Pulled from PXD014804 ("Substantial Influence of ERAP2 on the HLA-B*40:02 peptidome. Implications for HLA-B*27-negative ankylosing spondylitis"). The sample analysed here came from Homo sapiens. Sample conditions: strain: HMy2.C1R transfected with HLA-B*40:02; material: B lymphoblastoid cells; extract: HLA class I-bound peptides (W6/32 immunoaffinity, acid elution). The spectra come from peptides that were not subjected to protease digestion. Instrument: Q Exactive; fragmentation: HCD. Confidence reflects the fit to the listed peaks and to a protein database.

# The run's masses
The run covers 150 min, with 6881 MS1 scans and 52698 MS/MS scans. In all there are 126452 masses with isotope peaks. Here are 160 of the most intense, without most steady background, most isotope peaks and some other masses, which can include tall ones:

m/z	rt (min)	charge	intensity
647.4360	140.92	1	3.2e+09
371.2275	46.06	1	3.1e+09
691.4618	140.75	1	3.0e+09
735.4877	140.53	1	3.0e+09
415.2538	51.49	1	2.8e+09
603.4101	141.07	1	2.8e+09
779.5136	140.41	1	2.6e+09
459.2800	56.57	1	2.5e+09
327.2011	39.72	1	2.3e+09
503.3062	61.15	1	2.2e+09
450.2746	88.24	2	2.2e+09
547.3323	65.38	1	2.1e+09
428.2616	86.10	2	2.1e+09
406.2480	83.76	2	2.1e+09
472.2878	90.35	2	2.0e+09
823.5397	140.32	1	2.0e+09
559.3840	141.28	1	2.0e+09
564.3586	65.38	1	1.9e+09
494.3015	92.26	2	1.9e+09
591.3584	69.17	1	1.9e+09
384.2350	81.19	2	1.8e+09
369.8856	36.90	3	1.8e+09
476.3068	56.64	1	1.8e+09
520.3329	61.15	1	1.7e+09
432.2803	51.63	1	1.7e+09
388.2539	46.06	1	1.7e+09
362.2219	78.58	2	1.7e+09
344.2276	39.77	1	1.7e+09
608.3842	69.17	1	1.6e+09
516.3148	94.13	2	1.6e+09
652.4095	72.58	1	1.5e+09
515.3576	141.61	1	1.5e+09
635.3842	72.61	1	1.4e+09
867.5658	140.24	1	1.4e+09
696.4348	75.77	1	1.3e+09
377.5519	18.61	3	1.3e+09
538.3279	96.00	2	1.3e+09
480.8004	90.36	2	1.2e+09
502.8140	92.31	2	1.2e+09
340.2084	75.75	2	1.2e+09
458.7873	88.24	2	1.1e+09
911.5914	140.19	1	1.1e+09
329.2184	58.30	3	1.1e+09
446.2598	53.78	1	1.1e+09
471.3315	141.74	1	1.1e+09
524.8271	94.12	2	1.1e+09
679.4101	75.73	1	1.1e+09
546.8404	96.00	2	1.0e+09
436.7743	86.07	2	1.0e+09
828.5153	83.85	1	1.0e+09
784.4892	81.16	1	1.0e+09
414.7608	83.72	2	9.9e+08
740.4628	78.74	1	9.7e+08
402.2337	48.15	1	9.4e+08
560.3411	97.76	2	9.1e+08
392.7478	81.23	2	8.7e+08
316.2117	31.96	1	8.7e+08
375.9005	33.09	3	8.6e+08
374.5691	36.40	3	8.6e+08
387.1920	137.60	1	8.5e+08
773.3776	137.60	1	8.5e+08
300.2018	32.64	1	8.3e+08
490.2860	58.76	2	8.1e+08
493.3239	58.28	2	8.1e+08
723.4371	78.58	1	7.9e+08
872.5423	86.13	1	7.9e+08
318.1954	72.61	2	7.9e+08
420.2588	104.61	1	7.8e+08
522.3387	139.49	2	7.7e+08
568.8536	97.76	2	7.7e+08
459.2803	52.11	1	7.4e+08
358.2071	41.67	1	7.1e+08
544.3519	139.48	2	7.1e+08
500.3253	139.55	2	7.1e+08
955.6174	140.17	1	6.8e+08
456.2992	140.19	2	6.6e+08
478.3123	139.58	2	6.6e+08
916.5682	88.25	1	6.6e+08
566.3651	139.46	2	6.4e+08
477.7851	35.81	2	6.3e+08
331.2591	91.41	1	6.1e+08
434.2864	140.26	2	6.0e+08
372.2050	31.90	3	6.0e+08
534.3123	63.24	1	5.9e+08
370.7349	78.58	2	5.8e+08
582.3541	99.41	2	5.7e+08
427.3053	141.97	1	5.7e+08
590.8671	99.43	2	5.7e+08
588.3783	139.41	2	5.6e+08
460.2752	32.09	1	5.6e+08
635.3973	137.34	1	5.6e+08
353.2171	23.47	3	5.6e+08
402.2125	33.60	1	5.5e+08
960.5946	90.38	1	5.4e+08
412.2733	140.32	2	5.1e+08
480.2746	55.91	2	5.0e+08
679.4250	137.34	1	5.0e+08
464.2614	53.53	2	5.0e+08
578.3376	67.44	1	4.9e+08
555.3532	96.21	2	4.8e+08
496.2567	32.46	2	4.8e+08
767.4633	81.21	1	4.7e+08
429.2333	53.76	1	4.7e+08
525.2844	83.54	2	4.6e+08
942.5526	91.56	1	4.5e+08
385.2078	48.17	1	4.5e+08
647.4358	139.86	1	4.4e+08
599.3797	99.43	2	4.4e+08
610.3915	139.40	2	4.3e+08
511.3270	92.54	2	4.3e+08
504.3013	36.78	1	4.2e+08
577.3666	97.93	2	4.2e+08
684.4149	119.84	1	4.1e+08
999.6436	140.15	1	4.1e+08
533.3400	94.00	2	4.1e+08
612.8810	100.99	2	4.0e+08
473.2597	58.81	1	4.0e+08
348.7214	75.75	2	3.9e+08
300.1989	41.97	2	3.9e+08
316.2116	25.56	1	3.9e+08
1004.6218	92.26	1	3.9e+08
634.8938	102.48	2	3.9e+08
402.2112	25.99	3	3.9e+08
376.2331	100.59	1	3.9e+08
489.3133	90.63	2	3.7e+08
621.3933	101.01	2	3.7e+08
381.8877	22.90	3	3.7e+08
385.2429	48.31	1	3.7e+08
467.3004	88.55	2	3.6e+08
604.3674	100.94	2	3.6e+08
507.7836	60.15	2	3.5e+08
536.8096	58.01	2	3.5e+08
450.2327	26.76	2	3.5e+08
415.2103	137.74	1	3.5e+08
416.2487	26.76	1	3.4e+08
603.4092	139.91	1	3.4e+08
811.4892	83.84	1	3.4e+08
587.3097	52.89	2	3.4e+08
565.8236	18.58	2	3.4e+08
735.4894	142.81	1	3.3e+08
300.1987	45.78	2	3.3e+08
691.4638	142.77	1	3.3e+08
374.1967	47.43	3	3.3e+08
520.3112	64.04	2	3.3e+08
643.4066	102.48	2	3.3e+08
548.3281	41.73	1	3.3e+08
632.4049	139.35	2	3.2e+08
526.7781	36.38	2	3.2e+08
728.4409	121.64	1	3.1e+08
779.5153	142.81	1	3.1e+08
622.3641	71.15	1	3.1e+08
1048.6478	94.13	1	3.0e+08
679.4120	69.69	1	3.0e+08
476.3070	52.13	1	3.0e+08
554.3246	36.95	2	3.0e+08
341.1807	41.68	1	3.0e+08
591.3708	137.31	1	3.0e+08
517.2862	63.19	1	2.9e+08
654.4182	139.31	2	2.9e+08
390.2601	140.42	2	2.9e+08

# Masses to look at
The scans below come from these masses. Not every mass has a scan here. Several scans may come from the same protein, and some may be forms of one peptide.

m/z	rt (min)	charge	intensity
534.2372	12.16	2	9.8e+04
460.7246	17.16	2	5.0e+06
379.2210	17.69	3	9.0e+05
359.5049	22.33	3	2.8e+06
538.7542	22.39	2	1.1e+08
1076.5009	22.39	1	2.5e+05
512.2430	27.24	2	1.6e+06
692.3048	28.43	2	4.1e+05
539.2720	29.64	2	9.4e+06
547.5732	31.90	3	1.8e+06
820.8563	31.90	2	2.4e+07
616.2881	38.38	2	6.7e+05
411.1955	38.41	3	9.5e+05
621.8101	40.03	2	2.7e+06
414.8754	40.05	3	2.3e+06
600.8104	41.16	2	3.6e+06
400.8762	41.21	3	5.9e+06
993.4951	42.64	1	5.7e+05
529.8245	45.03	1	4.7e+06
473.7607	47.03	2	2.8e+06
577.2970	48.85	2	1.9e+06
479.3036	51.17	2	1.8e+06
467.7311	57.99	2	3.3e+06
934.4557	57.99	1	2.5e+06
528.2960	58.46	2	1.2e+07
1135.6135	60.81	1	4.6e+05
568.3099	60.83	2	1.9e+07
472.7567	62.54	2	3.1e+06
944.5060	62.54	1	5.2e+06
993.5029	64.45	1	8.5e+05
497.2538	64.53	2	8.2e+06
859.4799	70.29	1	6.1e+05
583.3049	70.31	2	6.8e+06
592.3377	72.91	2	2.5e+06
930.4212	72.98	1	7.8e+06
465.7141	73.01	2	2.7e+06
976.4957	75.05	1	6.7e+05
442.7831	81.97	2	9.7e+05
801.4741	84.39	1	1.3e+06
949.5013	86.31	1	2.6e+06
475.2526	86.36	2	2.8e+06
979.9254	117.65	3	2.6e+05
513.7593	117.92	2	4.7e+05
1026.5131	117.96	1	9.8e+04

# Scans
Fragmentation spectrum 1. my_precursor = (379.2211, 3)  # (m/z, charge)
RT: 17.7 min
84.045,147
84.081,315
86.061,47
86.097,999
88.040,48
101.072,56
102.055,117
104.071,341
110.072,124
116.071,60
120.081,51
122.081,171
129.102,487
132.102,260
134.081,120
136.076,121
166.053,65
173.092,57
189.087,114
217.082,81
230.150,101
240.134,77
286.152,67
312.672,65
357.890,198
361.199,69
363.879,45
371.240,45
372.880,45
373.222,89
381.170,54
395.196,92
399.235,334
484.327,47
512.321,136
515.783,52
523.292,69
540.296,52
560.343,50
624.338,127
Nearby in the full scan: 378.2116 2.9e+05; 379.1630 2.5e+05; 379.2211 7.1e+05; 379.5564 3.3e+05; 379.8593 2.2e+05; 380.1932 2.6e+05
Putative peptide: RELITKTKM[Oxidation] (prob. 0.99)
Protein: DENN domain-containing protein 4C (DENND4C, Q5VZ89)
Marked peaks: {"imm(E-H2O)": 84.045, "imm(K-NH3)": 84.081, "imm(L/I)": 86.097, "imm(E)": 102.055, "y1": 166.053, "y2-CH4SO": 230.150, "b2": 286.152, "y5++": 312.672, "precursor-CH4SO+++": 357.890, "b6++": 371.240, "precursor-H2O+++": 373.222, "y3": 395.196, "b3": 399.235, "a4": 484.327, "b4": 512.321, "y4": 523.292, "y5-CH4SO": 560.343, "y5": 624.338}

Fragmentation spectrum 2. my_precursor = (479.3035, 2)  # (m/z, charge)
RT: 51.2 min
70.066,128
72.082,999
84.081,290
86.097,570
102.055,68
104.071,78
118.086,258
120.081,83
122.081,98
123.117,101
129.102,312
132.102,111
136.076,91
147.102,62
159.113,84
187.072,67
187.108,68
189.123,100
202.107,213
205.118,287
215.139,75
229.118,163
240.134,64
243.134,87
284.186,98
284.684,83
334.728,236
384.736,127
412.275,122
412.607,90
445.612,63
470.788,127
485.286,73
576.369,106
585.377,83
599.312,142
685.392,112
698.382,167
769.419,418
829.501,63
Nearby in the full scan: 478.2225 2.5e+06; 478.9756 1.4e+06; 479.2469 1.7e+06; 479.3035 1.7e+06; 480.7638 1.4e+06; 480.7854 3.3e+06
Putative peptide: KEVKILEV (prob. 0.80); alternatively KEVLLKDL (prob. 0.10)
Protein: DnaJ homolog subfamily A member 2 (DNAJA2, O60884), if the peptide is right
Marked peaks under the best match: {"imm(V)": 72.082, "imm(K-NH3)": 84.081, "imm(L/I)": 86.097, "imm(E)": 102.055, "y1": 118.086, "y2-H2O": 229.118, "b2-H2O": 240.134, "precursor-NH3++": 470.788, "y7": 829.501}

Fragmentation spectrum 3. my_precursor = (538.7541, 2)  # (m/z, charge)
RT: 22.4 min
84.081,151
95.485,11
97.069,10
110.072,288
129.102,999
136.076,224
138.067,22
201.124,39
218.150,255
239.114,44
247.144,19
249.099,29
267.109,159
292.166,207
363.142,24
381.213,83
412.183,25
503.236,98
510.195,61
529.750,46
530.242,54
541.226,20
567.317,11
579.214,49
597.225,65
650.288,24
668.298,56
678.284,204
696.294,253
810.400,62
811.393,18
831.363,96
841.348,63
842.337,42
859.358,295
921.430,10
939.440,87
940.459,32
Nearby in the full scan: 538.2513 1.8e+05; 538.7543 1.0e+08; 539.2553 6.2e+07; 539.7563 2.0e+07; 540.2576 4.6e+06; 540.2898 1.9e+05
Putative peptide: HENESVYKA (prob. 0.99)
Protein: Importin subunit alpha-1 (KPNA2, P52292)
Marked peaks: {"imm(K-NH3)": 84.081, "imm(H)": 110.072, "imm(Y)": 136.076, "y2-NH3": 201.124, "y2": 218.150, "a2": 239.114, "b2-H2O": 249.099, "b2": 267.109, "YK internal": 292.166, "b3-H2O": 363.142, "y3": 381.213, "b4": 510.195, "precursor-H2O++": 529.750, "precursor-NH3++": 530.242, "y5": 567.317, "b5-H2O": 579.214, "b5": 597.225, "a6": 668.298, "b6-H2O": 678.284, "b6": 696.294, "y7": 810.400, "a7": 831.363, "b7-H2O": 841.348, "b7-NH3": 842.337, "b7": 859.358, "y8-H2O": 921.430, "y8": 939.440}

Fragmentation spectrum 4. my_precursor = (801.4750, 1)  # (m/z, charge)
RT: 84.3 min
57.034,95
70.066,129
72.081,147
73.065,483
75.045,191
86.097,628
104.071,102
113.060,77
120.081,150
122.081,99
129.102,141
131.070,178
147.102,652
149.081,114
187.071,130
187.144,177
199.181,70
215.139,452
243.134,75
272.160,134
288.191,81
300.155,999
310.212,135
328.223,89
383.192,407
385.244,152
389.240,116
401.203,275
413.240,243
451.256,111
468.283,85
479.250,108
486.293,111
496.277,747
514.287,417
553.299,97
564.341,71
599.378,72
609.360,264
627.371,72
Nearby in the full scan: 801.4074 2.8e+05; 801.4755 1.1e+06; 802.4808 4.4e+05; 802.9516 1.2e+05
Putative peptide: GELITIGV (prob. 0.85); alternatively LEGITIVG (prob. 0.10)
Protein: Transient receptor potential cation channel subfamily M member 2 (TRPM2, O94759)
Marked peaks under the best match: {"imm(V)": 72.081, "imm(L/I)": 86.097, "b2": 187.071, "IT-CO internal": 187.144, "IT internal": 215.139, "EL internal": 243.134, "a3": 272.160, "y3": 288.191, "b3": 300.155, "LIT-H2O internal": 310.212, "LIT internal": 328.223, "a4": 385.244, "y4": 389.240, "b4": 413.240, "a5": 486.293, "b5-H2O": 496.277, "b5": 514.287, "a6": 599.378, "b6-H2O": 609.360, "b6": 627.371}

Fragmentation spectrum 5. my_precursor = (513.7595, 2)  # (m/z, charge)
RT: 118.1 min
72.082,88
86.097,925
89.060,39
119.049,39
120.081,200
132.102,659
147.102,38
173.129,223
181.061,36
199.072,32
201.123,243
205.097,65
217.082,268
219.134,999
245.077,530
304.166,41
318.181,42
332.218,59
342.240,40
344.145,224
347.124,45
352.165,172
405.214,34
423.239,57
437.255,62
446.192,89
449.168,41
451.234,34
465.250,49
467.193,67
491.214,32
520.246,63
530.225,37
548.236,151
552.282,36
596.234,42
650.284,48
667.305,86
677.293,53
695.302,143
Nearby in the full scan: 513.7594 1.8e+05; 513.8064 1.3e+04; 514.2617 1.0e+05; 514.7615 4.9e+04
Putative peptide: DEVFGFISL (prob. 0.99)
Protein: BRCA2 and CDKN1A-interacting protein (BCCIP, Q9P287)
Marked peaks: {"imm(V)": 72.082, "imm(L/I)": 86.097, "imm(F)": 120.081, "y1": 132.102, "y2-H2O": 201.123, "FG internal": 205.097, "a2": 217.082, "y2": 219.134, "b2": 245.077, "VFG internal": 304.166, "GFI internal": 318.181, "y3": 332.218, "b3": 344.145, "FGF internal": 352.165, "GFIS internal": 405.214, "VFGF internal": 451.234, "FGFI internal": 465.250, "b4": 491.214, "b5-H2O": 530.225, "b5": 548.236, "a6": 667.305, "b6-H2O": 677.293, "b6": 695.302}

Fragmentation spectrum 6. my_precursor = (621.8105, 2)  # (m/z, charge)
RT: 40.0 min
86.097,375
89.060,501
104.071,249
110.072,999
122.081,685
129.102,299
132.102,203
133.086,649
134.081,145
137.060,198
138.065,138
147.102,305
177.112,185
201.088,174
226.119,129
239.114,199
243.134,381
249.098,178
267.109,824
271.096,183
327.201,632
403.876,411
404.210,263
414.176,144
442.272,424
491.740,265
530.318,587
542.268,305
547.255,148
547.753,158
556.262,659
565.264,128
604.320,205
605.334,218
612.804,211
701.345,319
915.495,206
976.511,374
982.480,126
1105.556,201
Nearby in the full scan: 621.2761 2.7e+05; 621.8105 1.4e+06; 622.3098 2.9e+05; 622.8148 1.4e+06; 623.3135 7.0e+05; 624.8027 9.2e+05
Putative peptide: HEFKPQSGAEI (prob. 0.99)
Protein: Mitotic checkpoint serine/threonine-protein kinase BUB1 (BUB1, O43683)
Marked peaks: {"imm(L/I)": 86.097, "imm(H)": 110.072, "y1": 132.102, "AE internal": 201.088, "PQ internal": 226.119, "a2": 239.114, "y2-H2O": 243.134, "b2-H2O": 249.098, "b2": 267.109, "b3": 414.176, "b9++": 491.740, "b4": 542.268, "b10-H2O++": 547.255, "b10-NH3++": 547.753, "b10++": 556.262, "precursor-H2O++": 612.804, "y7": 701.345, "y9": 976.511, "b9": 982.480, "y10": 1105.556}

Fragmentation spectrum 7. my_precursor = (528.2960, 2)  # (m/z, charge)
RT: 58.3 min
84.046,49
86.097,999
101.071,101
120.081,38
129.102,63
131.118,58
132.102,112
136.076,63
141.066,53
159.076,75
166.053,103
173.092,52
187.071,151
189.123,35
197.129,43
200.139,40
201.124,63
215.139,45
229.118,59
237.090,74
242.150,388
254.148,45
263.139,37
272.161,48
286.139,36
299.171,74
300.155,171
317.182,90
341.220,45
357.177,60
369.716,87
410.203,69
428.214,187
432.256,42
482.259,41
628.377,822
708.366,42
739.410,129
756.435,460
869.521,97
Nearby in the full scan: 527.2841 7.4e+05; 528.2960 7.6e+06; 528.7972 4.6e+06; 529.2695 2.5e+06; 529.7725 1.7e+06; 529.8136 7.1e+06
Putative peptide: ADLQVPRSGL (prob. 0.99)
Protein: Kelch-like ECH-associated protein 1 (KEAP1, Q14145)
Marked peaks: {"imm(Q-NH3)": 84.046, "imm(L/I)": 86.097, "imm(Q)": 101.071, "y1": 132.102, "a2": 159.076, "b2": 187.071, "y2": 189.123, "VP internal": 197.129, "DL-CO internal": 201.124, "DL internal": 229.118, "LQ internal": 242.150, "a3": 272.161, "b3": 300.155, "LQV internal": 341.220, "DLQ internal": 357.177, "y7-H2O++": 369.716, "b4-H2O": 410.203, "b4": 428.214, "y4": 432.256, "y6": 628.377, "y7-NH3": 739.410, "y7": 756.435, "y8": 869.521}

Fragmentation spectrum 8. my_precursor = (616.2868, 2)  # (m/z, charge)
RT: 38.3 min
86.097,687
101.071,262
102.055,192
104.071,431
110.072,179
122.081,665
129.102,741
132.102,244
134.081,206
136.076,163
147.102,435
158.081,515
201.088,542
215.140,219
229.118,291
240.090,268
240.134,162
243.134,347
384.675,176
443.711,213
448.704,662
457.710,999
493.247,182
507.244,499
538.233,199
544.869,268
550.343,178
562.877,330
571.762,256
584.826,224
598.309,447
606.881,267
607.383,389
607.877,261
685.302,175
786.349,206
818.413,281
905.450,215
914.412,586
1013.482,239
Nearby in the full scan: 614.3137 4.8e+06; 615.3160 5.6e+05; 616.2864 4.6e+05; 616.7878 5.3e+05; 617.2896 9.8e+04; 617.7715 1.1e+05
Putative peptide: REHDFTQVEA (prob. 0.99)
Protein: NLR family CARD domain-containing protein 3 (NLRC3, Q7RTR2)
Marked peaks: {"imm(Q)": 101.071, "imm(E)": 102.055, "imm(H)": 110.072, "y2-H2O": 201.088, "b6-H2O++": 384.675, "b7-H2O++": 448.704, "b7++": 457.710, "b8++": 507.244, "b4": 538.233, "b9++": 571.762, "b5": 685.302, "b6": 786.349, "b7": 914.412, "b8": 1013.482}

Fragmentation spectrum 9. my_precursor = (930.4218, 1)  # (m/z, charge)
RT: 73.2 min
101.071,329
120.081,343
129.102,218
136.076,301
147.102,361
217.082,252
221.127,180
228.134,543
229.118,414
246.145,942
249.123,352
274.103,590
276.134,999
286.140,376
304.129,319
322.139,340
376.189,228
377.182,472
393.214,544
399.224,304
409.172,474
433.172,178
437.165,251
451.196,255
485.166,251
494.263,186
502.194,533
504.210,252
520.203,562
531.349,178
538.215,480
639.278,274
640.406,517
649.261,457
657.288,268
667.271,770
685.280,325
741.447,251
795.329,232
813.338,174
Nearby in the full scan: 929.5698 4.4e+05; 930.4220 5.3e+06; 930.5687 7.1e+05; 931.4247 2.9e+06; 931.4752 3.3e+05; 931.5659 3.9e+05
Putative peptide: SEGYTFQV (prob. 0.99)
Protein: Importin subunit alpha-1 (KPNA2, P52292)
Marked peaks: {"imm(Q)": 101.071, "imm(F)": 120.081, "imm(Y)": 136.076, "b2": 217.082, "y2-H2O": 228.134, "y2": 246.145, "b3": 274.103, "GYT-H2O internal": 304.129, "GYT internal": 322.139, "TFQ internal": 377.182, "y3": 393.214, "a4": 409.172, "b4": 437.165, "y4": 494.263, "b5-H2O": 520.203, "b5": 538.215, "a6": 657.288, "b6-H2O": 667.271, "b6": 685.280, "b7-H2O": 795.329, "b7": 813.338}

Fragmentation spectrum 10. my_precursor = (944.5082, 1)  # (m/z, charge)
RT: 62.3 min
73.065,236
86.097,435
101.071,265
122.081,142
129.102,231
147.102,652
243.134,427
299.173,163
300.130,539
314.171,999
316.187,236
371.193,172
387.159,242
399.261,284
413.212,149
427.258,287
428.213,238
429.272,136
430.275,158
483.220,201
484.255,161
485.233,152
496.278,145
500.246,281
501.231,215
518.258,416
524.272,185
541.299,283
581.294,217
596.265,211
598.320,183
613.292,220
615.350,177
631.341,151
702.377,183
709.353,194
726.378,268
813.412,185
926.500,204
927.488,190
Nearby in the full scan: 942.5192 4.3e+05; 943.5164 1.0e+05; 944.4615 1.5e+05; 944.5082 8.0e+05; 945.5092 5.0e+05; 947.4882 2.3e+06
Putative peptide: IEAINGQSL (prob. 0.99)
Protein: PDZ domain-containing protein GIPC1 (GIPC1, O14908)
Marked peaks: {"imm(L/I)": 86.097, "imm(Q)": 101.071, "b2": 243.134, "AIN internal": 299.173, "NGQ internal": 300.130, "b3": 314.171, "a4": 399.261, "INGQ internal": 413.212, "b4": 427.258, "EAIN internal": 428.213, "y5-H2O": 500.246, "y5-NH3": 501.231, "y5": 518.258, "b5-NH3": 524.272, "b5": 541.299, "b6-NH3": 581.294, "b6": 598.320, "y6": 631.341, "y7": 702.377, "b7-NH3": 709.353, "b7": 726.378, "b8": 813.412, "precursor-H2O": 926.500}

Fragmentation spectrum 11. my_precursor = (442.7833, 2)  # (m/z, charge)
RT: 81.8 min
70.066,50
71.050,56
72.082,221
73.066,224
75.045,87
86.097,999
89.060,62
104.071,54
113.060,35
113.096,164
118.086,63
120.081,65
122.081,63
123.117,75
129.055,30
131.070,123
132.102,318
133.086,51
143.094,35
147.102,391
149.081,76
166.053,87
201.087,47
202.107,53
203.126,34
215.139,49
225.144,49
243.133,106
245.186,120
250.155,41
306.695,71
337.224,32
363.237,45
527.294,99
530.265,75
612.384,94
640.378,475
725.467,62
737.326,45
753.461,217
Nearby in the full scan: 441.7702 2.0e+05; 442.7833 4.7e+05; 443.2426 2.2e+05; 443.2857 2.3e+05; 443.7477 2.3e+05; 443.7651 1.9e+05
Putative peptide: GERLAILL (prob. 0.80)
Protein: AFG2-interacting ribosome maturation factor (AIRIM, Q9NX04), if the peptide is right
Marked peaks: {"imm(L/I)": 86.097, "y1": 132.102, "y2": 245.186, "b5": 527.294, "a6": 612.384, "b6": 640.378, "a7": 725.467, "b7": 753.461}

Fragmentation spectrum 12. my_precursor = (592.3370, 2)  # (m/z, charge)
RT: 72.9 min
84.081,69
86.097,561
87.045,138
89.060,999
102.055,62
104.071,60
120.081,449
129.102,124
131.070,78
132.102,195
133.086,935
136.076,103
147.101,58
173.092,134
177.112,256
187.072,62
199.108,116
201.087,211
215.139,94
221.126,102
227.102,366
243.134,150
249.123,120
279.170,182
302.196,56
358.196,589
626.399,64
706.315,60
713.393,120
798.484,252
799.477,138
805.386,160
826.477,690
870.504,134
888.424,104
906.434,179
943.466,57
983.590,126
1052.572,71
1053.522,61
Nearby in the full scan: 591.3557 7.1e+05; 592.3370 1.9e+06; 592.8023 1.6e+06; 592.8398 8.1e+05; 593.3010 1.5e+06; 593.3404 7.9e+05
Putative peptide: AELATRAIPEL (prob. 0.70); alternatively AELATRALPEL (prob. 0.30)
Protein: Catenin beta-1 (CTNNB1, P35222) (or a close relative)
Marked peaks under the best match: {"imm(L/I)": 86.097, "imm(E)": 102.055, "y1": 132.102, "a2": 173.092, "b2": 201.087, "y2-H2O": 243.134, "y3": 358.196, "b7": 713.393, "a8": 798.484, "b8": 826.477, "y8": 870.504, "y9": 983.590, "b10": 1052.572}

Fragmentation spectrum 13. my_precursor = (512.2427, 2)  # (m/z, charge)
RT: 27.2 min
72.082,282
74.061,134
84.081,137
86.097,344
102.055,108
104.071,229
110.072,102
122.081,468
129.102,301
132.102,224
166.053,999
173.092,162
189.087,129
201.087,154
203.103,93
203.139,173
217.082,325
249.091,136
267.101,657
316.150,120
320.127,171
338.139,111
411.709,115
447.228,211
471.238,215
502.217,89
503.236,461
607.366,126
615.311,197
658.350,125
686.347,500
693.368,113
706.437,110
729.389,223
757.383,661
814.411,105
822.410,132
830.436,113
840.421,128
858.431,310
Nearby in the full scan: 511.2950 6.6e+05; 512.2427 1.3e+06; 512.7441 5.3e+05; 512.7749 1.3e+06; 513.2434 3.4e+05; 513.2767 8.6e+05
Putative peptide: RDTELAATM[Oxidation] (prob. 0.99)
Protein: PDZ domain-containing protein GIPC1 (GIPC1, O14908)
Marked peaks: {"imm(T)": 74.061, "imm(L/I)": 86.097, "imm(E)": 102.055, "y1": 166.053, "AT internal": 173.092, "DT-CO internal": 189.087, "y2-CH4SO": 203.103, "DT internal": 217.082, "y2-H2O": 249.091, "y2": 267.101, "y3-H2O": 320.127, "y3": 338.139, "precursor-H2O++": 503.236, "b5": 615.311, "a6": 658.350, "b6": 686.347, "a7": 729.389, "b7": 757.383, "a8": 830.436, "b8-H2O": 840.421, "b8": 858.431}

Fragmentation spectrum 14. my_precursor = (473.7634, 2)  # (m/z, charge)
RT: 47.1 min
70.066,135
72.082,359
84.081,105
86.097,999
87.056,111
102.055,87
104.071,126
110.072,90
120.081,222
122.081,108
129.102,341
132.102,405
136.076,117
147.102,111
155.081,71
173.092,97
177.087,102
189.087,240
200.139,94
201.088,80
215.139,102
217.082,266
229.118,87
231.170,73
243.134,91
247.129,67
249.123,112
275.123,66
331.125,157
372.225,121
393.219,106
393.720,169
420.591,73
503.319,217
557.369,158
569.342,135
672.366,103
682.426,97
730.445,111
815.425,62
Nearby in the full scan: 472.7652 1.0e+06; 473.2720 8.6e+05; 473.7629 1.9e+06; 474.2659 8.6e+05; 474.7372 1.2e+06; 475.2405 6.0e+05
Putative peptide: SENIGSKVL (prob. 0.95)
Protein: SMC5-SMC6 complex localization factor protein 1 (SLF1, Q9BQI6)
Marked peaks: {"imm(V)": 72.082, "imm(K-NH3)": 84.081, "imm(L/I)": 86.097, "imm(N)": 87.056, "imm(E)": 102.055, "y1": 132.102, "a2": 189.087, "y4-NH3++": 215.139, "b2": 217.082, "y2": 231.170, "b3": 331.125, "GSKV internal": 372.225, "y5": 503.319, "y7": 730.445, "b8": 815.425}

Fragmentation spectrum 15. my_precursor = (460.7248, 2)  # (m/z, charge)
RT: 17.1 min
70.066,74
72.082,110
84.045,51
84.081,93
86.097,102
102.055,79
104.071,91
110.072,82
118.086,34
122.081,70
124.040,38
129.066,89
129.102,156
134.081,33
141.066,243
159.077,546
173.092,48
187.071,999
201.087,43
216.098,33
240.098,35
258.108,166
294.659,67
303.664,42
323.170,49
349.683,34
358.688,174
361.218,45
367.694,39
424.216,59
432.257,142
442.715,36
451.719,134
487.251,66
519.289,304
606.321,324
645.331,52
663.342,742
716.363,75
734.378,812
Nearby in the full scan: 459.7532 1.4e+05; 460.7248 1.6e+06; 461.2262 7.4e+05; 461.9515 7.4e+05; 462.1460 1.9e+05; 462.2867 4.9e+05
Putative peptide: GEAGSSARSV (prob. 0.99)
Protein: Ribosome biogenesis protein SLX9 homolog (SLX9, Q9NSI2)
Marked peaks: {"imm(V)": 72.082, "imm(E-H2O)": 84.045, "imm(E)": 102.055, "y1": 118.086, "AG internal": 129.066, "a2": 159.077, "EA-CO internal": 173.092, "b2": 187.071, "EA internal": 201.087, "AGS internal": 216.098, "b3-H2O": 240.098, "b3": 258.108, "y6-H2O++": 294.659, "y6++": 303.664, "y7-H2O++": 323.170, "y8-H2O++": 358.688, "y3": 361.218, "y8++": 367.694, "y4": 432.257, "precursor-H2O++": 451.719, "y5": 519.289, "y6": 606.321, "y7-H2O": 645.331, "y7": 663.342, "y8-H2O": 716.363, "y8": 734.378}

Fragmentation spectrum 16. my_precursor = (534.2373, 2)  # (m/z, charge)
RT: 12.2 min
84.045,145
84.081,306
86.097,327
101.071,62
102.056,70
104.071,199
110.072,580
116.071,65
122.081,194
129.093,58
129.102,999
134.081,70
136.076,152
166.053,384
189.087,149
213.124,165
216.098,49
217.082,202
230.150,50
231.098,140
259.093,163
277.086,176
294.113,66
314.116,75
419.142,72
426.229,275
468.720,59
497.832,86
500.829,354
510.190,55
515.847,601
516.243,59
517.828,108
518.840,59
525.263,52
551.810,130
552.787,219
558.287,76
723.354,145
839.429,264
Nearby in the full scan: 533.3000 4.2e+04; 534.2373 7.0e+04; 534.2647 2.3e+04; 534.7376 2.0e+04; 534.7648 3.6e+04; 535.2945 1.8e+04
Putative peptide: SEKNVSEQM[Oxidation] (prob. 0.90)
Protein: RecQ-mediated genome instability protein 1 (RMI1, Q9H9A7)
Marked peaks: {"imm(E-H2O)": 84.045, "imm(K-NH3)": 84.081, "imm(Q)": 101.071, "imm(E)": 102.056, "y1": 166.053, "a2": 189.087, "b2": 217.082, "y2-NH3": 277.086, "y2": 294.113, "y4": 510.190, "b5": 558.287}

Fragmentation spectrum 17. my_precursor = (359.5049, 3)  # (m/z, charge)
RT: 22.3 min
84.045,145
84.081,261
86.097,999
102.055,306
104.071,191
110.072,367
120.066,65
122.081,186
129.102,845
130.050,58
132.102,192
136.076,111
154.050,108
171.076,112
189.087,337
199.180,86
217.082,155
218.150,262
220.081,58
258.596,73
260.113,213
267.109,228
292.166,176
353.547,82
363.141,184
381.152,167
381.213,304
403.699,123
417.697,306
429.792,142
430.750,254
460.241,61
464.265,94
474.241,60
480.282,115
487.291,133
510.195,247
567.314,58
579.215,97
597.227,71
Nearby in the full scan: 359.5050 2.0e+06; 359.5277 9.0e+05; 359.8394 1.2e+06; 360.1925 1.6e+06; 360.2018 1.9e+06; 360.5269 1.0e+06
The same neutral mass as scan 3, in a different charge state and at about the same time. Recurring here: scan 3's b2, b4, b5, y2, y3 and y5.
Putative peptide: HENESVYKA (prob. 0.99)
Protein: Importin subunit alpha-1 (KPNA2, P52292)
Marked peaks: {"imm(E-H2O)": 84.045, "imm(K-NH3)": 84.081, "imm(E)": 102.055, "imm(H)": 110.072, "imm(Y)": 136.076, "y2": 218.150, "b2": 267.109, "b3-H2O": 363.141, "b3": 381.152, "y3": 381.213, "y4": 480.282, "b4": 510.195, "y5": 567.314, "b5-H2O": 579.215, "b5": 597.227}

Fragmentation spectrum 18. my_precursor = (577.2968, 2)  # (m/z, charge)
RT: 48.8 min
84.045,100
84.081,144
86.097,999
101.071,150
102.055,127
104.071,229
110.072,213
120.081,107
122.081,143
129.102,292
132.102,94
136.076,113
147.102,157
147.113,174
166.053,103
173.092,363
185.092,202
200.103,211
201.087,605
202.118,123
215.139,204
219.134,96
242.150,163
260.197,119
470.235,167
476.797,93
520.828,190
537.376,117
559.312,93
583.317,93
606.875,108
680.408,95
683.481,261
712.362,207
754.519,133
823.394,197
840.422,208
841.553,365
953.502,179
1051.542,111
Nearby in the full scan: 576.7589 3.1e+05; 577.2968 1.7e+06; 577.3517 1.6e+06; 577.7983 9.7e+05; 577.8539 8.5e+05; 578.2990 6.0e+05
Putative peptide: AEIQELHQSV (prob. 0.99)
Protein: Coiled-coil domain-containing protein 22 (CCDC22, O60826)
Marked peaks: {"imm(E-H2O)": 84.045, "imm(L/I)": 86.097, "imm(Q)": 101.071, "imm(E)": 102.055, "imm(H)": 110.072, "a2": 173.092, "b2": 201.087, "IQ internal": 242.150, "y4": 470.235, "y5": 583.317, "y6": 712.362, "y7-NH3": 823.394, "y7": 840.422, "y8": 953.502}

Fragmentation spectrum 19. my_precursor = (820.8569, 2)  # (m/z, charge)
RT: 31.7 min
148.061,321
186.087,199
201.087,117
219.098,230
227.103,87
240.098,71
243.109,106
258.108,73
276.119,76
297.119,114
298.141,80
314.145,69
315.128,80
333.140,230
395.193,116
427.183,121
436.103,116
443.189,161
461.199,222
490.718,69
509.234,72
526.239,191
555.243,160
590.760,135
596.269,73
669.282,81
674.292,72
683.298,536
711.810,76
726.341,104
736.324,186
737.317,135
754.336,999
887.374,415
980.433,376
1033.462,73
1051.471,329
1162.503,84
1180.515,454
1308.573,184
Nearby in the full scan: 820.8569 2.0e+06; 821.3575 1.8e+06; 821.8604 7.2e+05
Putative peptide: PPAENSSAPEAEQGGAE (prob. 0.99)
Protein: Y-box-binding protein 1 (YBX1, P67809)
Marked peaks: {"y1": 148.061, "QG internal": 186.087, "y2-H2O": 201.087, "y2": 219.098, "PE internal": 227.103, "QGG internal": 243.109, "y3-H2O": 258.108, "y3": 276.119, "PAE internal": 298.141, "QGGA internal": 314.145, "y4-H2O": 315.128, "y4": 333.140, "b4": 395.193, "PEAE internal": 427.183, "y5-H2O": 443.189, "y5": 461.199, "b5": 509.234, "PEAEQ internal": 555.243, "b6": 596.269, "b7": 683.298, "a8": 726.341, "b8-H2O": 736.324, "b8-NH3": 737.317, "b8": 754.336, "y9": 887.374, "b10": 980.433, "b11-H2O": 1033.462, "b11": 1051.471, "b12-H2O": 1162.503, "b12": 1180.515, "b13": 1308.573}

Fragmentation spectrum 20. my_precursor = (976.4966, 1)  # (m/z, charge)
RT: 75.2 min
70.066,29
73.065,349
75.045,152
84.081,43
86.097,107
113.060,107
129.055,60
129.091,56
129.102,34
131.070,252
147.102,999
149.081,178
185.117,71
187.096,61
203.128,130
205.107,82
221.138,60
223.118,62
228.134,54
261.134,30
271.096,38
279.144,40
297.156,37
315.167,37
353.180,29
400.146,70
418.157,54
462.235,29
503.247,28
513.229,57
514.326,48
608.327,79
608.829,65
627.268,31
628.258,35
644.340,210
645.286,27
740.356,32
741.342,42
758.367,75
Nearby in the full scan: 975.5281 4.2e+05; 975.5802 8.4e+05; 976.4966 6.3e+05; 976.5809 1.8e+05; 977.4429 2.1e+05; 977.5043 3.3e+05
Putative peptide: SENSINLSI (prob. 0.90)
Protein: RecQ-mediated genome instability protein 1 (RMI1, Q9H9A7)
Marked peaks: {"imm(L/I)": 86.097, "b4-H2O": 400.146, "b4": 418.157, "b5-H2O": 513.229, "b6-H2O": 627.268, "b6-NH3": 628.258, "b6": 645.286, "b7-H2O": 740.356, "b7-NH3": 741.342, "b7": 758.367}

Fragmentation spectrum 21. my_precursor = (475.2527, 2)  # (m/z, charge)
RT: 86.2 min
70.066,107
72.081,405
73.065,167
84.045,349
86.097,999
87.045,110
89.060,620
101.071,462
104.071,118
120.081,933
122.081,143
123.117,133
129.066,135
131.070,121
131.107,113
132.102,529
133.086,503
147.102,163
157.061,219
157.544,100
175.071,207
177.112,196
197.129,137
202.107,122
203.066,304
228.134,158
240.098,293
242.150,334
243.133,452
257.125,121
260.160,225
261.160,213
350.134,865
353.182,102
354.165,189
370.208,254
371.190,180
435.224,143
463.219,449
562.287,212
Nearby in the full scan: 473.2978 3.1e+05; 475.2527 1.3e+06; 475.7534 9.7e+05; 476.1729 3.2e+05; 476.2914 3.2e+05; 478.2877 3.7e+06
Putative peptide: SDFLVQQL (prob. 0.99)
Protein: Kelch-like ECH-associated protein 1 (KEAP1, Q14145)
Marked peaks: {"imm(V)": 72.081, "imm(Q-NH3)": 84.045, "imm(L/I)": 86.097, "imm(Q)": 101.071, "imm(F)": 120.081, "y1": 132.102, "a2": 175.071, "b2": 203.066, "VQ internal": 228.134, "y2-H2O": 242.150, "y2-NH3": 243.133, "QQ internal": 257.125, "y2": 260.160, "FL internal": 261.160, "b3": 350.134, "y3-H2O": 370.208, "y3-NH3": 371.190, "a4": 435.224, "b4": 463.219, "b5": 562.287}

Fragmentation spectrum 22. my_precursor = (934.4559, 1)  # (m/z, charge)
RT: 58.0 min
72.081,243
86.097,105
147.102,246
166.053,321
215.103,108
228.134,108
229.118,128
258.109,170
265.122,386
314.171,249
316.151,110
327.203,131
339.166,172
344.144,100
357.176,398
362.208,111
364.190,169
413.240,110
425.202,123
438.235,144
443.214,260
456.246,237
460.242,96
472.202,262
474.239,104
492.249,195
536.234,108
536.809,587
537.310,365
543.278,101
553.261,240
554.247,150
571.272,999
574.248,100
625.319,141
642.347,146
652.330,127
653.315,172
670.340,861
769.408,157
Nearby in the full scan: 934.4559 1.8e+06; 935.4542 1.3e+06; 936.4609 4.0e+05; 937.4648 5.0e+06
Putative peptide: VDVEQVVM[Oxidation] (prob. 0.99)
Protein: Mitotic checkpoint serine/threonine-protein kinase BUB1 (BUB1, O43683)
Marked peaks: {"imm(V)": 72.081, "y1": 166.053, "b2": 215.103, "QV internal": 228.134, "VE internal": 229.118, "EQ internal": 258.109, "y2": 265.122, "b3": 314.171, "QVV internal": 327.203, "VEQ-H2O internal": 339.166, "DVE internal": 344.144, "VEQ internal": 357.176, "y3": 364.190, "b4-H2O": 425.202, "b4": 443.214, "VEQV internal": 456.246, "DVEQ internal": 472.202, "y4-H2O": 474.239, "y4": 492.249, "a5": 543.278, "b5-H2O": 553.261, "b5-NH3": 554.247, "b5": 571.272, "a6": 642.347, "b6-H2O": 652.330, "b6-NH3": 653.315, "b6": 670.340, "b7": 769.408}

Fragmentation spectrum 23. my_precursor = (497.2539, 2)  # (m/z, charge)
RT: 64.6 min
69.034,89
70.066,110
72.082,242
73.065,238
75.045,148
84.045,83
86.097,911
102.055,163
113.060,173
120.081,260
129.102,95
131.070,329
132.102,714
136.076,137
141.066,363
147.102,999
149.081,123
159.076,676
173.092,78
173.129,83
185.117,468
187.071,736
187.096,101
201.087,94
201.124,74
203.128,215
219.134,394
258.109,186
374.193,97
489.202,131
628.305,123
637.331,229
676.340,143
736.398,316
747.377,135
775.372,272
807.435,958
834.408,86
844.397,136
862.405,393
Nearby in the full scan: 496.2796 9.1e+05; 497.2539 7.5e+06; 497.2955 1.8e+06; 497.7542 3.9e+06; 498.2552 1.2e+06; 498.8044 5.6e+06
Putative peptide: GEAVRDFSL (prob. 0.99)
Protein: Transient receptor potential cation channel subfamily M member 2 (TRPM2, O94759)
Marked peaks: {"imm(V)": 72.082, "imm(E-H2O)": 84.045, "imm(L/I)": 86.097, "imm(E)": 102.055, "imm(F)": 120.081, "y1": 132.102, "a2": 159.076, "EA-CO internal": 173.092, "b2": 187.071, "EA internal": 201.087, "y2-H2O": 201.124, "y2": 219.134, "b3": 258.109, "b6": 628.305, "y5": 637.331, "y6": 736.398, "a7": 747.377, "b7": 775.372, "y7": 807.435, "a8": 834.408, "b8-H2O": 844.397, "b8": 862.405}

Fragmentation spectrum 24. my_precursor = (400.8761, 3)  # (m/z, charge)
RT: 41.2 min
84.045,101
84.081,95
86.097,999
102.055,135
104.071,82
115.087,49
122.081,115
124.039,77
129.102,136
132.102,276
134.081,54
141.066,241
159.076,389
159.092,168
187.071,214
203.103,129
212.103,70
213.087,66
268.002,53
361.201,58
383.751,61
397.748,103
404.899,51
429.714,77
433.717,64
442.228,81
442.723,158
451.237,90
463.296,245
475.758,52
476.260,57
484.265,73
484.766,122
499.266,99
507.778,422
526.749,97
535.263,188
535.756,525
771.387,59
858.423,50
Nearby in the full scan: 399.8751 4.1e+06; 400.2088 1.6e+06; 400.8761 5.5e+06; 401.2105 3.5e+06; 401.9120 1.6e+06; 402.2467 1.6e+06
Putative peptide: GEWNRKSPNL (prob. 0.90)
Protein: 26S proteasome non-ATPase regulatory subunit 8 (PSMD8, P48556)
Marked peaks: {"imm(E-H2O)": 84.045, "imm(K-NH3)": 84.081, "imm(L/I)": 86.097, "imm(E)": 102.055, "y1": 132.102, "a2": 159.076, "imm(W)": 159.092, "b2": 187.071, "PN internal": 212.103, "b7++": 429.714, "y8-NH3++": 499.266, "y8++": 507.778, "b9-NH3++": 526.749, "b9++": 535.263, "b6": 771.387, "b7": 858.423}

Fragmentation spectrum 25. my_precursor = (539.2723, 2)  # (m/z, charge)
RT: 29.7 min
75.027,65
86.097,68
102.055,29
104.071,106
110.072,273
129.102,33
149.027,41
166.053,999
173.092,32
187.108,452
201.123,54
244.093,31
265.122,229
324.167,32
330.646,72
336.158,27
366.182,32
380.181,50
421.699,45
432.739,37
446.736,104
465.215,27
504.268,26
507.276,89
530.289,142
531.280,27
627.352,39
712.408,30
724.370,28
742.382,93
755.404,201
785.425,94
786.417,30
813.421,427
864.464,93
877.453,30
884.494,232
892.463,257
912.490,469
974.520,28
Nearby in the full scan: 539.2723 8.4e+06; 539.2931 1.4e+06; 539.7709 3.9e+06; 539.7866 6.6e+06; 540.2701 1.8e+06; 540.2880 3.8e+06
Putative peptide: AELRNASAVM[Oxidation] (prob. 0.90)
Protein: Runt-related transcription factor 2 (RUNX2, Q13950) (or a close relative)
Marked peaks: {"imm(L/I)": 86.097, "imm(E)": 102.055, "y1": 166.053, "a2": 173.092, "y2-CH4SO": 201.123, "y2": 265.122, "y3": 336.158, "b7-H2O": 724.370, "b7": 742.382, "a8": 785.425, "b8": 813.421, "y8": 877.453, "a9": 884.494, "b9": 912.490}

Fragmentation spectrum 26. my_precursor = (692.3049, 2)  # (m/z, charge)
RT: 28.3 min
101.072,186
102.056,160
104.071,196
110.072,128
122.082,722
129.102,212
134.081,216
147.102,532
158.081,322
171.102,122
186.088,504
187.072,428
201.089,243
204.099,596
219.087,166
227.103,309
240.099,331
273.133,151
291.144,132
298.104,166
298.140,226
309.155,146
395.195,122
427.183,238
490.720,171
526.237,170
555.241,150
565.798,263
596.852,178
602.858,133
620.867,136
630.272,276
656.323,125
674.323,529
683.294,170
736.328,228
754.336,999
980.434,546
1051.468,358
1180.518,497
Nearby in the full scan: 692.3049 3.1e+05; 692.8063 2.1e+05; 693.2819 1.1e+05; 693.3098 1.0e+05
Compared with scan 19, this peptide measures about 257.10 Da lighter. Recurring here: that scan's b4, b7, b8, b10, b11 and b12. Moved by the same mass: scan 19's y5 to 204.099 (y2 here), y9 to 630.272 (y6 here).
Putative peptide: PPAENSSAPEAEQG (prob. 0.90)
Protein: Y-box-binding protein 1 (YBX1, P67809)
Marked peaks: {"imm(Q)": 101.072, "imm(E)": 102.056, "y2-H2O": 186.088, "y2-NH3": 187.072, "y2": 204.099, "PAE internal": 298.140, "b4": 395.195, "PEAE internal": 427.183, "PEAEQ internal": 555.241, "y6": 630.272, "b7": 683.294, "b8-H2O": 736.328, "b8": 754.336, "b10": 980.434, "b11": 1051.468, "b12": 1180.518}

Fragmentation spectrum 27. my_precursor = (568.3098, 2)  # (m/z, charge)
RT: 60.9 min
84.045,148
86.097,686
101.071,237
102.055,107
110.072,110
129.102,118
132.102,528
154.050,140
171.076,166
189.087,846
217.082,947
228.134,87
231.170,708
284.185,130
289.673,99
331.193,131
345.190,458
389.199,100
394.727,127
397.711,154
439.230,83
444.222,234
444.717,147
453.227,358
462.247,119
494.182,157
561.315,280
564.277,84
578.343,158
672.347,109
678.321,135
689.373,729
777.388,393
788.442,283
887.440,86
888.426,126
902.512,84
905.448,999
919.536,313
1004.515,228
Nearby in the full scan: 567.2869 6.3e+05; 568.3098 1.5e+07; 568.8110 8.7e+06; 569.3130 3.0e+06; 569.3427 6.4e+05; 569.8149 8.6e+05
Putative peptide: SEPLHNVQVL (prob. 0.99)
Protein: Mitotic checkpoint serine/threonine-protein kinase BUB1 (BUB1, O43683)
Marked peaks: {"imm(E-H2O)": 84.045, "imm(L/I)": 86.097, "imm(Q)": 101.071, "imm(E)": 102.055, "imm(H)": 110.072, "y1": 132.102, "a2": 189.087, "b2": 217.082, "VQ internal": 228.134, "y2": 231.170, "b7++": 389.199, "b8-H2O++": 444.222, "b8-NH3++": 444.717, "b8++": 453.227, "PLHN internal": 462.247, "PLHNV internal": 561.315, "b5": 564.277, "b6": 678.321, "PLHNVQ internal": 689.373, "b7": 777.388, "b8-H2O": 887.440, "b8-NH3": 888.426, "y8-NH3": 902.512, "b8": 905.448, "y8": 919.536, "b9": 1004.515}

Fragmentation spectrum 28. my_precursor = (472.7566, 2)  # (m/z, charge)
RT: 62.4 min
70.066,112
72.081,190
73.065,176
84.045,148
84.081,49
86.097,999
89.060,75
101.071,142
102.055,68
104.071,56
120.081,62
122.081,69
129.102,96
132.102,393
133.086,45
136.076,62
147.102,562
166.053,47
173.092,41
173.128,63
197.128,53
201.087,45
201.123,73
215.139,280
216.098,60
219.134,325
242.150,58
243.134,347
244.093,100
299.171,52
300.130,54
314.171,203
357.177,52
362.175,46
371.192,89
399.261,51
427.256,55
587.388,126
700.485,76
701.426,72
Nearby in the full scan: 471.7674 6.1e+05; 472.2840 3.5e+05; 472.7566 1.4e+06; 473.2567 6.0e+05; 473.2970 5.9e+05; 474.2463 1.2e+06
Same neutral mass as scan 10, in a different charge state and at about the same time. The peaks in common include scan 10's b2, b3 and b4.
Putative peptide: IEAINGQSL (prob. 0.99)
Protein: PDZ domain-containing protein GIPC1 (GIPC1, O14908)
Marked peaks: {"imm(E-H2O)": 84.045, "imm(L/I)": 86.097, "imm(Q)": 101.071, "imm(E)": 102.055, "y1": 132.102, "EA-CO internal": 173.092, "EA internal": 201.087, "y2-H2O": 201.123, "a2": 215.139, "QS internal": 216.098, "y2": 219.134, "b2": 243.134, "AIN internal": 299.171, "NGQ internal": 300.130, "b3": 314.171, "a4": 399.261, "b4": 427.256}

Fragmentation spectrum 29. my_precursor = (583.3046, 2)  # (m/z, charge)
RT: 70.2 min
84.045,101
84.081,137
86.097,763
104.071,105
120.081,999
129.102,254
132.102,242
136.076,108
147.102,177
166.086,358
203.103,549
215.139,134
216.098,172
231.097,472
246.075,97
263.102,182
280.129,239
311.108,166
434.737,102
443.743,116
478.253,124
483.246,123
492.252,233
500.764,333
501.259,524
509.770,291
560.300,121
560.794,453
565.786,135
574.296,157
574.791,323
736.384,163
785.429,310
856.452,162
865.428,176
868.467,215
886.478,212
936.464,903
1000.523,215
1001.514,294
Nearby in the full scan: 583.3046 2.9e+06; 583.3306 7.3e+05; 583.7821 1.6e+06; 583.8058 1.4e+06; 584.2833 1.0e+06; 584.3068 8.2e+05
Putative peptide: [Gln->pyro-Glu]-QEKRIFTNF (prob. 0.90)
Protein: Phosphatidylinositol transfer protein beta isoform (PITPNB, P48739)
Marked peaks: {"a1": 84.045, "imm(K-NH3)": 84.081, "imm(L/I)": 86.097, "imm(F)": 120.081, "y1": 166.086, "TN internal": 216.098, "y2-NH3": 263.102, "y2": 280.129, "b7-H2O++": 434.737, "b7++": 443.743, "b8-NH3++": 492.252, "b8++": 500.764, "precursor-H2O++": 574.296, "precursor-NH3++": 574.791, "b6": 785.429, "b7-H2O": 868.467, "b7": 886.478, "b8": 1000.523}

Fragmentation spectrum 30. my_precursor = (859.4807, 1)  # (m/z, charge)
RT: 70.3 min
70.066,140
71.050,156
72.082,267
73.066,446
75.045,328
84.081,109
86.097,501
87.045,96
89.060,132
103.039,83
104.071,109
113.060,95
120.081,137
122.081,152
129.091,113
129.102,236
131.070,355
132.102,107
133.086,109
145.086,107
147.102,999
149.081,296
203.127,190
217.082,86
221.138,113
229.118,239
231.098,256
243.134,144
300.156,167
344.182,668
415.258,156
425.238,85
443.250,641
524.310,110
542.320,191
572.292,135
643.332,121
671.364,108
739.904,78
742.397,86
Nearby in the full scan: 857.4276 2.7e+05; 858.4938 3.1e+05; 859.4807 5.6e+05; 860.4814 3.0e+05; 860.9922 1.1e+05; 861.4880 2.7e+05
Putative peptide: TELVVEAV (prob. 0.99)
Protein: Coiled-coil domain-containing protein 22 (CCDC22, O60826)
Marked peaks: {"imm(V)": 72.082, "imm(L/I)": 86.097, "b2": 231.098, "y3-H2O": 300.156, "b3": 344.182, "a4": 415.258, "b4-H2O": 425.238, "b4": 443.250, "b5-H2O": 524.310, "b5": 542.320, "b6": 671.364, "b7": 742.397}

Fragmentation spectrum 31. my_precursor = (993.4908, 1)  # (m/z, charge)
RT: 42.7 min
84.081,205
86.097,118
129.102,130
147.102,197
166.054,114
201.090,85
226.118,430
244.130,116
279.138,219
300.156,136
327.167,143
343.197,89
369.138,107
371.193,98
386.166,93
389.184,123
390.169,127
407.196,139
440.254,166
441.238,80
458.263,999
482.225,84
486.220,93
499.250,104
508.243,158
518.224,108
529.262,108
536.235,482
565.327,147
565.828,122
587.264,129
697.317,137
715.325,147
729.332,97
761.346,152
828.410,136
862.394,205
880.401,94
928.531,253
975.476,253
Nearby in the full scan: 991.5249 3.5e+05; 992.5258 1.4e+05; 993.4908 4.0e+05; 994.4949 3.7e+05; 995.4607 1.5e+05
Putative peptide: KDYEPQTI (prob. 0.99)
Protein: Ubiquitin carboxyl-terminal hydrolase 48 (USP48, Q86UV5)
Marked peaks: {"imm(K-NH3)": 84.081, "imm(L/I)": 86.097, "PQ internal": 226.118, "b2": 244.130, "PQT internal": 327.167, "y3-H2O": 343.197, "YEP internal": 390.169, "b3": 407.196, "y4-H2O": 440.254, "y4-NH3": 441.238, "y4": 458.263, "b4-H2O": 518.224, "b4": 536.235, "b6": 761.346, "b7": 862.394, "precursor-H2O": 975.476}
Probably mixed in: AEVADTQLM[Oxidation] (1+), giving y1 166.054, y2 279.138, b3 300.156, b4 371.193, b5 486.220, y4 508.243, b6 587.264, b7 715.325, b8 828.410

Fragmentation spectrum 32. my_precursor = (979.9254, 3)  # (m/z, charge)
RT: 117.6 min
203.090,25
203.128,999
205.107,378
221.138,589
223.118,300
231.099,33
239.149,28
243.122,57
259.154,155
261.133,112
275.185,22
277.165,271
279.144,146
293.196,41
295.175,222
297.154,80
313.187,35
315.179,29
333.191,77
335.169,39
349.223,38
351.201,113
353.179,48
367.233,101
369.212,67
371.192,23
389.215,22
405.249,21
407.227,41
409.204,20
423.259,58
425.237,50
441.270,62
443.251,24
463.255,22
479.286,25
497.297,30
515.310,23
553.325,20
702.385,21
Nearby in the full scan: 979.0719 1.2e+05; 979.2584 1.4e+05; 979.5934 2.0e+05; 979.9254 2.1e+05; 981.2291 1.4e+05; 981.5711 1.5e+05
Putative peptide: unknown

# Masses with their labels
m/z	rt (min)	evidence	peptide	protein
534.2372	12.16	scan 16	SEKNVSEQM[Oxidation]	RMI1
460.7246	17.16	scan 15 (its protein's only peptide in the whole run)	GEAGSSARSV	SLX9 (rests on one peptide)
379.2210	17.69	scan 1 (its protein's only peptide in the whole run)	RELITKTKM[Oxidation]	DENND4C (rests on one peptide)
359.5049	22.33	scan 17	HENESVYKA	KPNA2
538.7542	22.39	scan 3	HENESVYKA	KPNA2
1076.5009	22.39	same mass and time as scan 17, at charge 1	HENESVYKA	KPNA2
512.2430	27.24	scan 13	RDTELAATM[Oxidation]	GIPC1
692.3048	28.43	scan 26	PPAENSSAPEAEQG	YBX1
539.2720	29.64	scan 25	AELRNASAVM[Oxidation]	RUNX2 (or a close relative)
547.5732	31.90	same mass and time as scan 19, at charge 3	PPAENSSAPEAEQGGAE	YBX1
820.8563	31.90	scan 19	PPAENSSAPEAEQGGAE	YBX1
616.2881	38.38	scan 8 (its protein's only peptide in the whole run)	REHDFTQVEA	NLRC3 (rests on one peptide)
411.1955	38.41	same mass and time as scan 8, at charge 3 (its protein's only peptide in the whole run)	REHDFTQVEA	NLRC3 (rests on one peptide)
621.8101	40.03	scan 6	HEFKPQSGAEI	BUB1
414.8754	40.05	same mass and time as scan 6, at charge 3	HEFKPQSGAEI	BUB1
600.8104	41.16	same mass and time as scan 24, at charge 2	GEWNRKSPNL	PSMD8
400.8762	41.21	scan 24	GEWNRKSPNL	PSMD8
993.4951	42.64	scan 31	KDYEPQTI	USP48
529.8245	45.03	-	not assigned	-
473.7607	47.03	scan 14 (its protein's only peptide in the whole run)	SENIGSKVL	SLF1 (rests on one peptide)
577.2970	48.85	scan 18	AEIQELHQSV	CCDC22
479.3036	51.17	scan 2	KEVKILEV (uncertain)	DNAJA2, if the peptide is right
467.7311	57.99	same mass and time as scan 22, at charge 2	VDVEQVVM[Oxidation]	BUB1
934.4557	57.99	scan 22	VDVEQVVM[Oxidation]	BUB1
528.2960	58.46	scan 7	ADLQVPRSGL	KEAP1
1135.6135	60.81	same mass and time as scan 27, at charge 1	SEPLHNVQVL	BUB1
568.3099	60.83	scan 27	SEPLHNVQVL	BUB1
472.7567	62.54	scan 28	IEAINGQSL	GIPC1
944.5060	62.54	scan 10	IEAINGQSL	GIPC1
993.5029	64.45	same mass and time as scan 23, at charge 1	GEAVRDFSL	TRPM2
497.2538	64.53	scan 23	GEAVRDFSL	TRPM2
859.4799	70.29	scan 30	TELVVEAV	CCDC22
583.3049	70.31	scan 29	[Gln->pyro-Glu]-QEKRIFTNF	PITPNB
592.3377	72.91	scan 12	AELATRAIPEL (I or L uncertain)	CTNNB1 (or a close relative)
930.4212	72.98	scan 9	SEGYTFQV	KPNA2
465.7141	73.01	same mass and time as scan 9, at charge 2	SEGYTFQV	KPNA2
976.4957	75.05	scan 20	SENSINLSI	RMI1
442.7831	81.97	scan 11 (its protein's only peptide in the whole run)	GERLAILL (uncertain)	AIRIM, if the peptide is right (rests on one peptide)
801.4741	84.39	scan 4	GELITIGV	TRPM2
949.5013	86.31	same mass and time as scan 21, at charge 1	SDFLVQQL	KEAP1
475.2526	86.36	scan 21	SDFLVQQL	KEAP1
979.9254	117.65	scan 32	not assigned	-
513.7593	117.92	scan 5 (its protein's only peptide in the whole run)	DEVFGFISL	BCCIP (rests on one peptide)
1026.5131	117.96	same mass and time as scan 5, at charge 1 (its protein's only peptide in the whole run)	DEVFGFISL	BCCIP (rests on one peptide)

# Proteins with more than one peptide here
- Scans 3, 9 and 17: 2 peptides of Importin subunit alpha-1 (KPNA2, P52292). These scans cover residues 479-487 and 512-519 of its 529 residues.
- Scans 4 and 23: 2 peptides of Transient receptor potential cation channel subfamily M member 2 (TRPM2, O94759). These scans cover residues 219-227 and 234-241 of its 1503 residues.
- Scans 6, 22 and 27: 3 peptides of Mitotic checkpoint serine/threonine-protein kinase BUB1 (BUB1, O43683). These scans cover residues 159-168, 229-236 and 413-423 of its 1085 residues.
- Scans 7 and 21: 2 peptides of Kelch-like ECH-associated protein 1 (KEAP1, Q14145). These scans cover residues 172-179 and 356-365 of its 624 residues.
- Scans 10, 13 and 28: 2 peptides of PDZ domain-containing protein GIPC1 (GIPC1, O14908). These scans cover residues 178-186 and 279-287 of its 333 residues.
- Scans 16 and 20: 2 peptides of RecQ-mediated genome instability protein 1 (RMI1, Q9H9A7). These scans cover residues 374-382 and 474-482 of its 625 residues.
- Scans 18 and 30: 2 peptides of Coiled-coil domain-containing protein 22 (CCDC22, O60826). These scans cover residues 31-38 and 451-460 of its 627 residues.
- Scans 19 and 26: 2 peptides of Y-box-binding protein 1 (YBX1, P67809). These scans cover residues 308-324 of its 324 residues.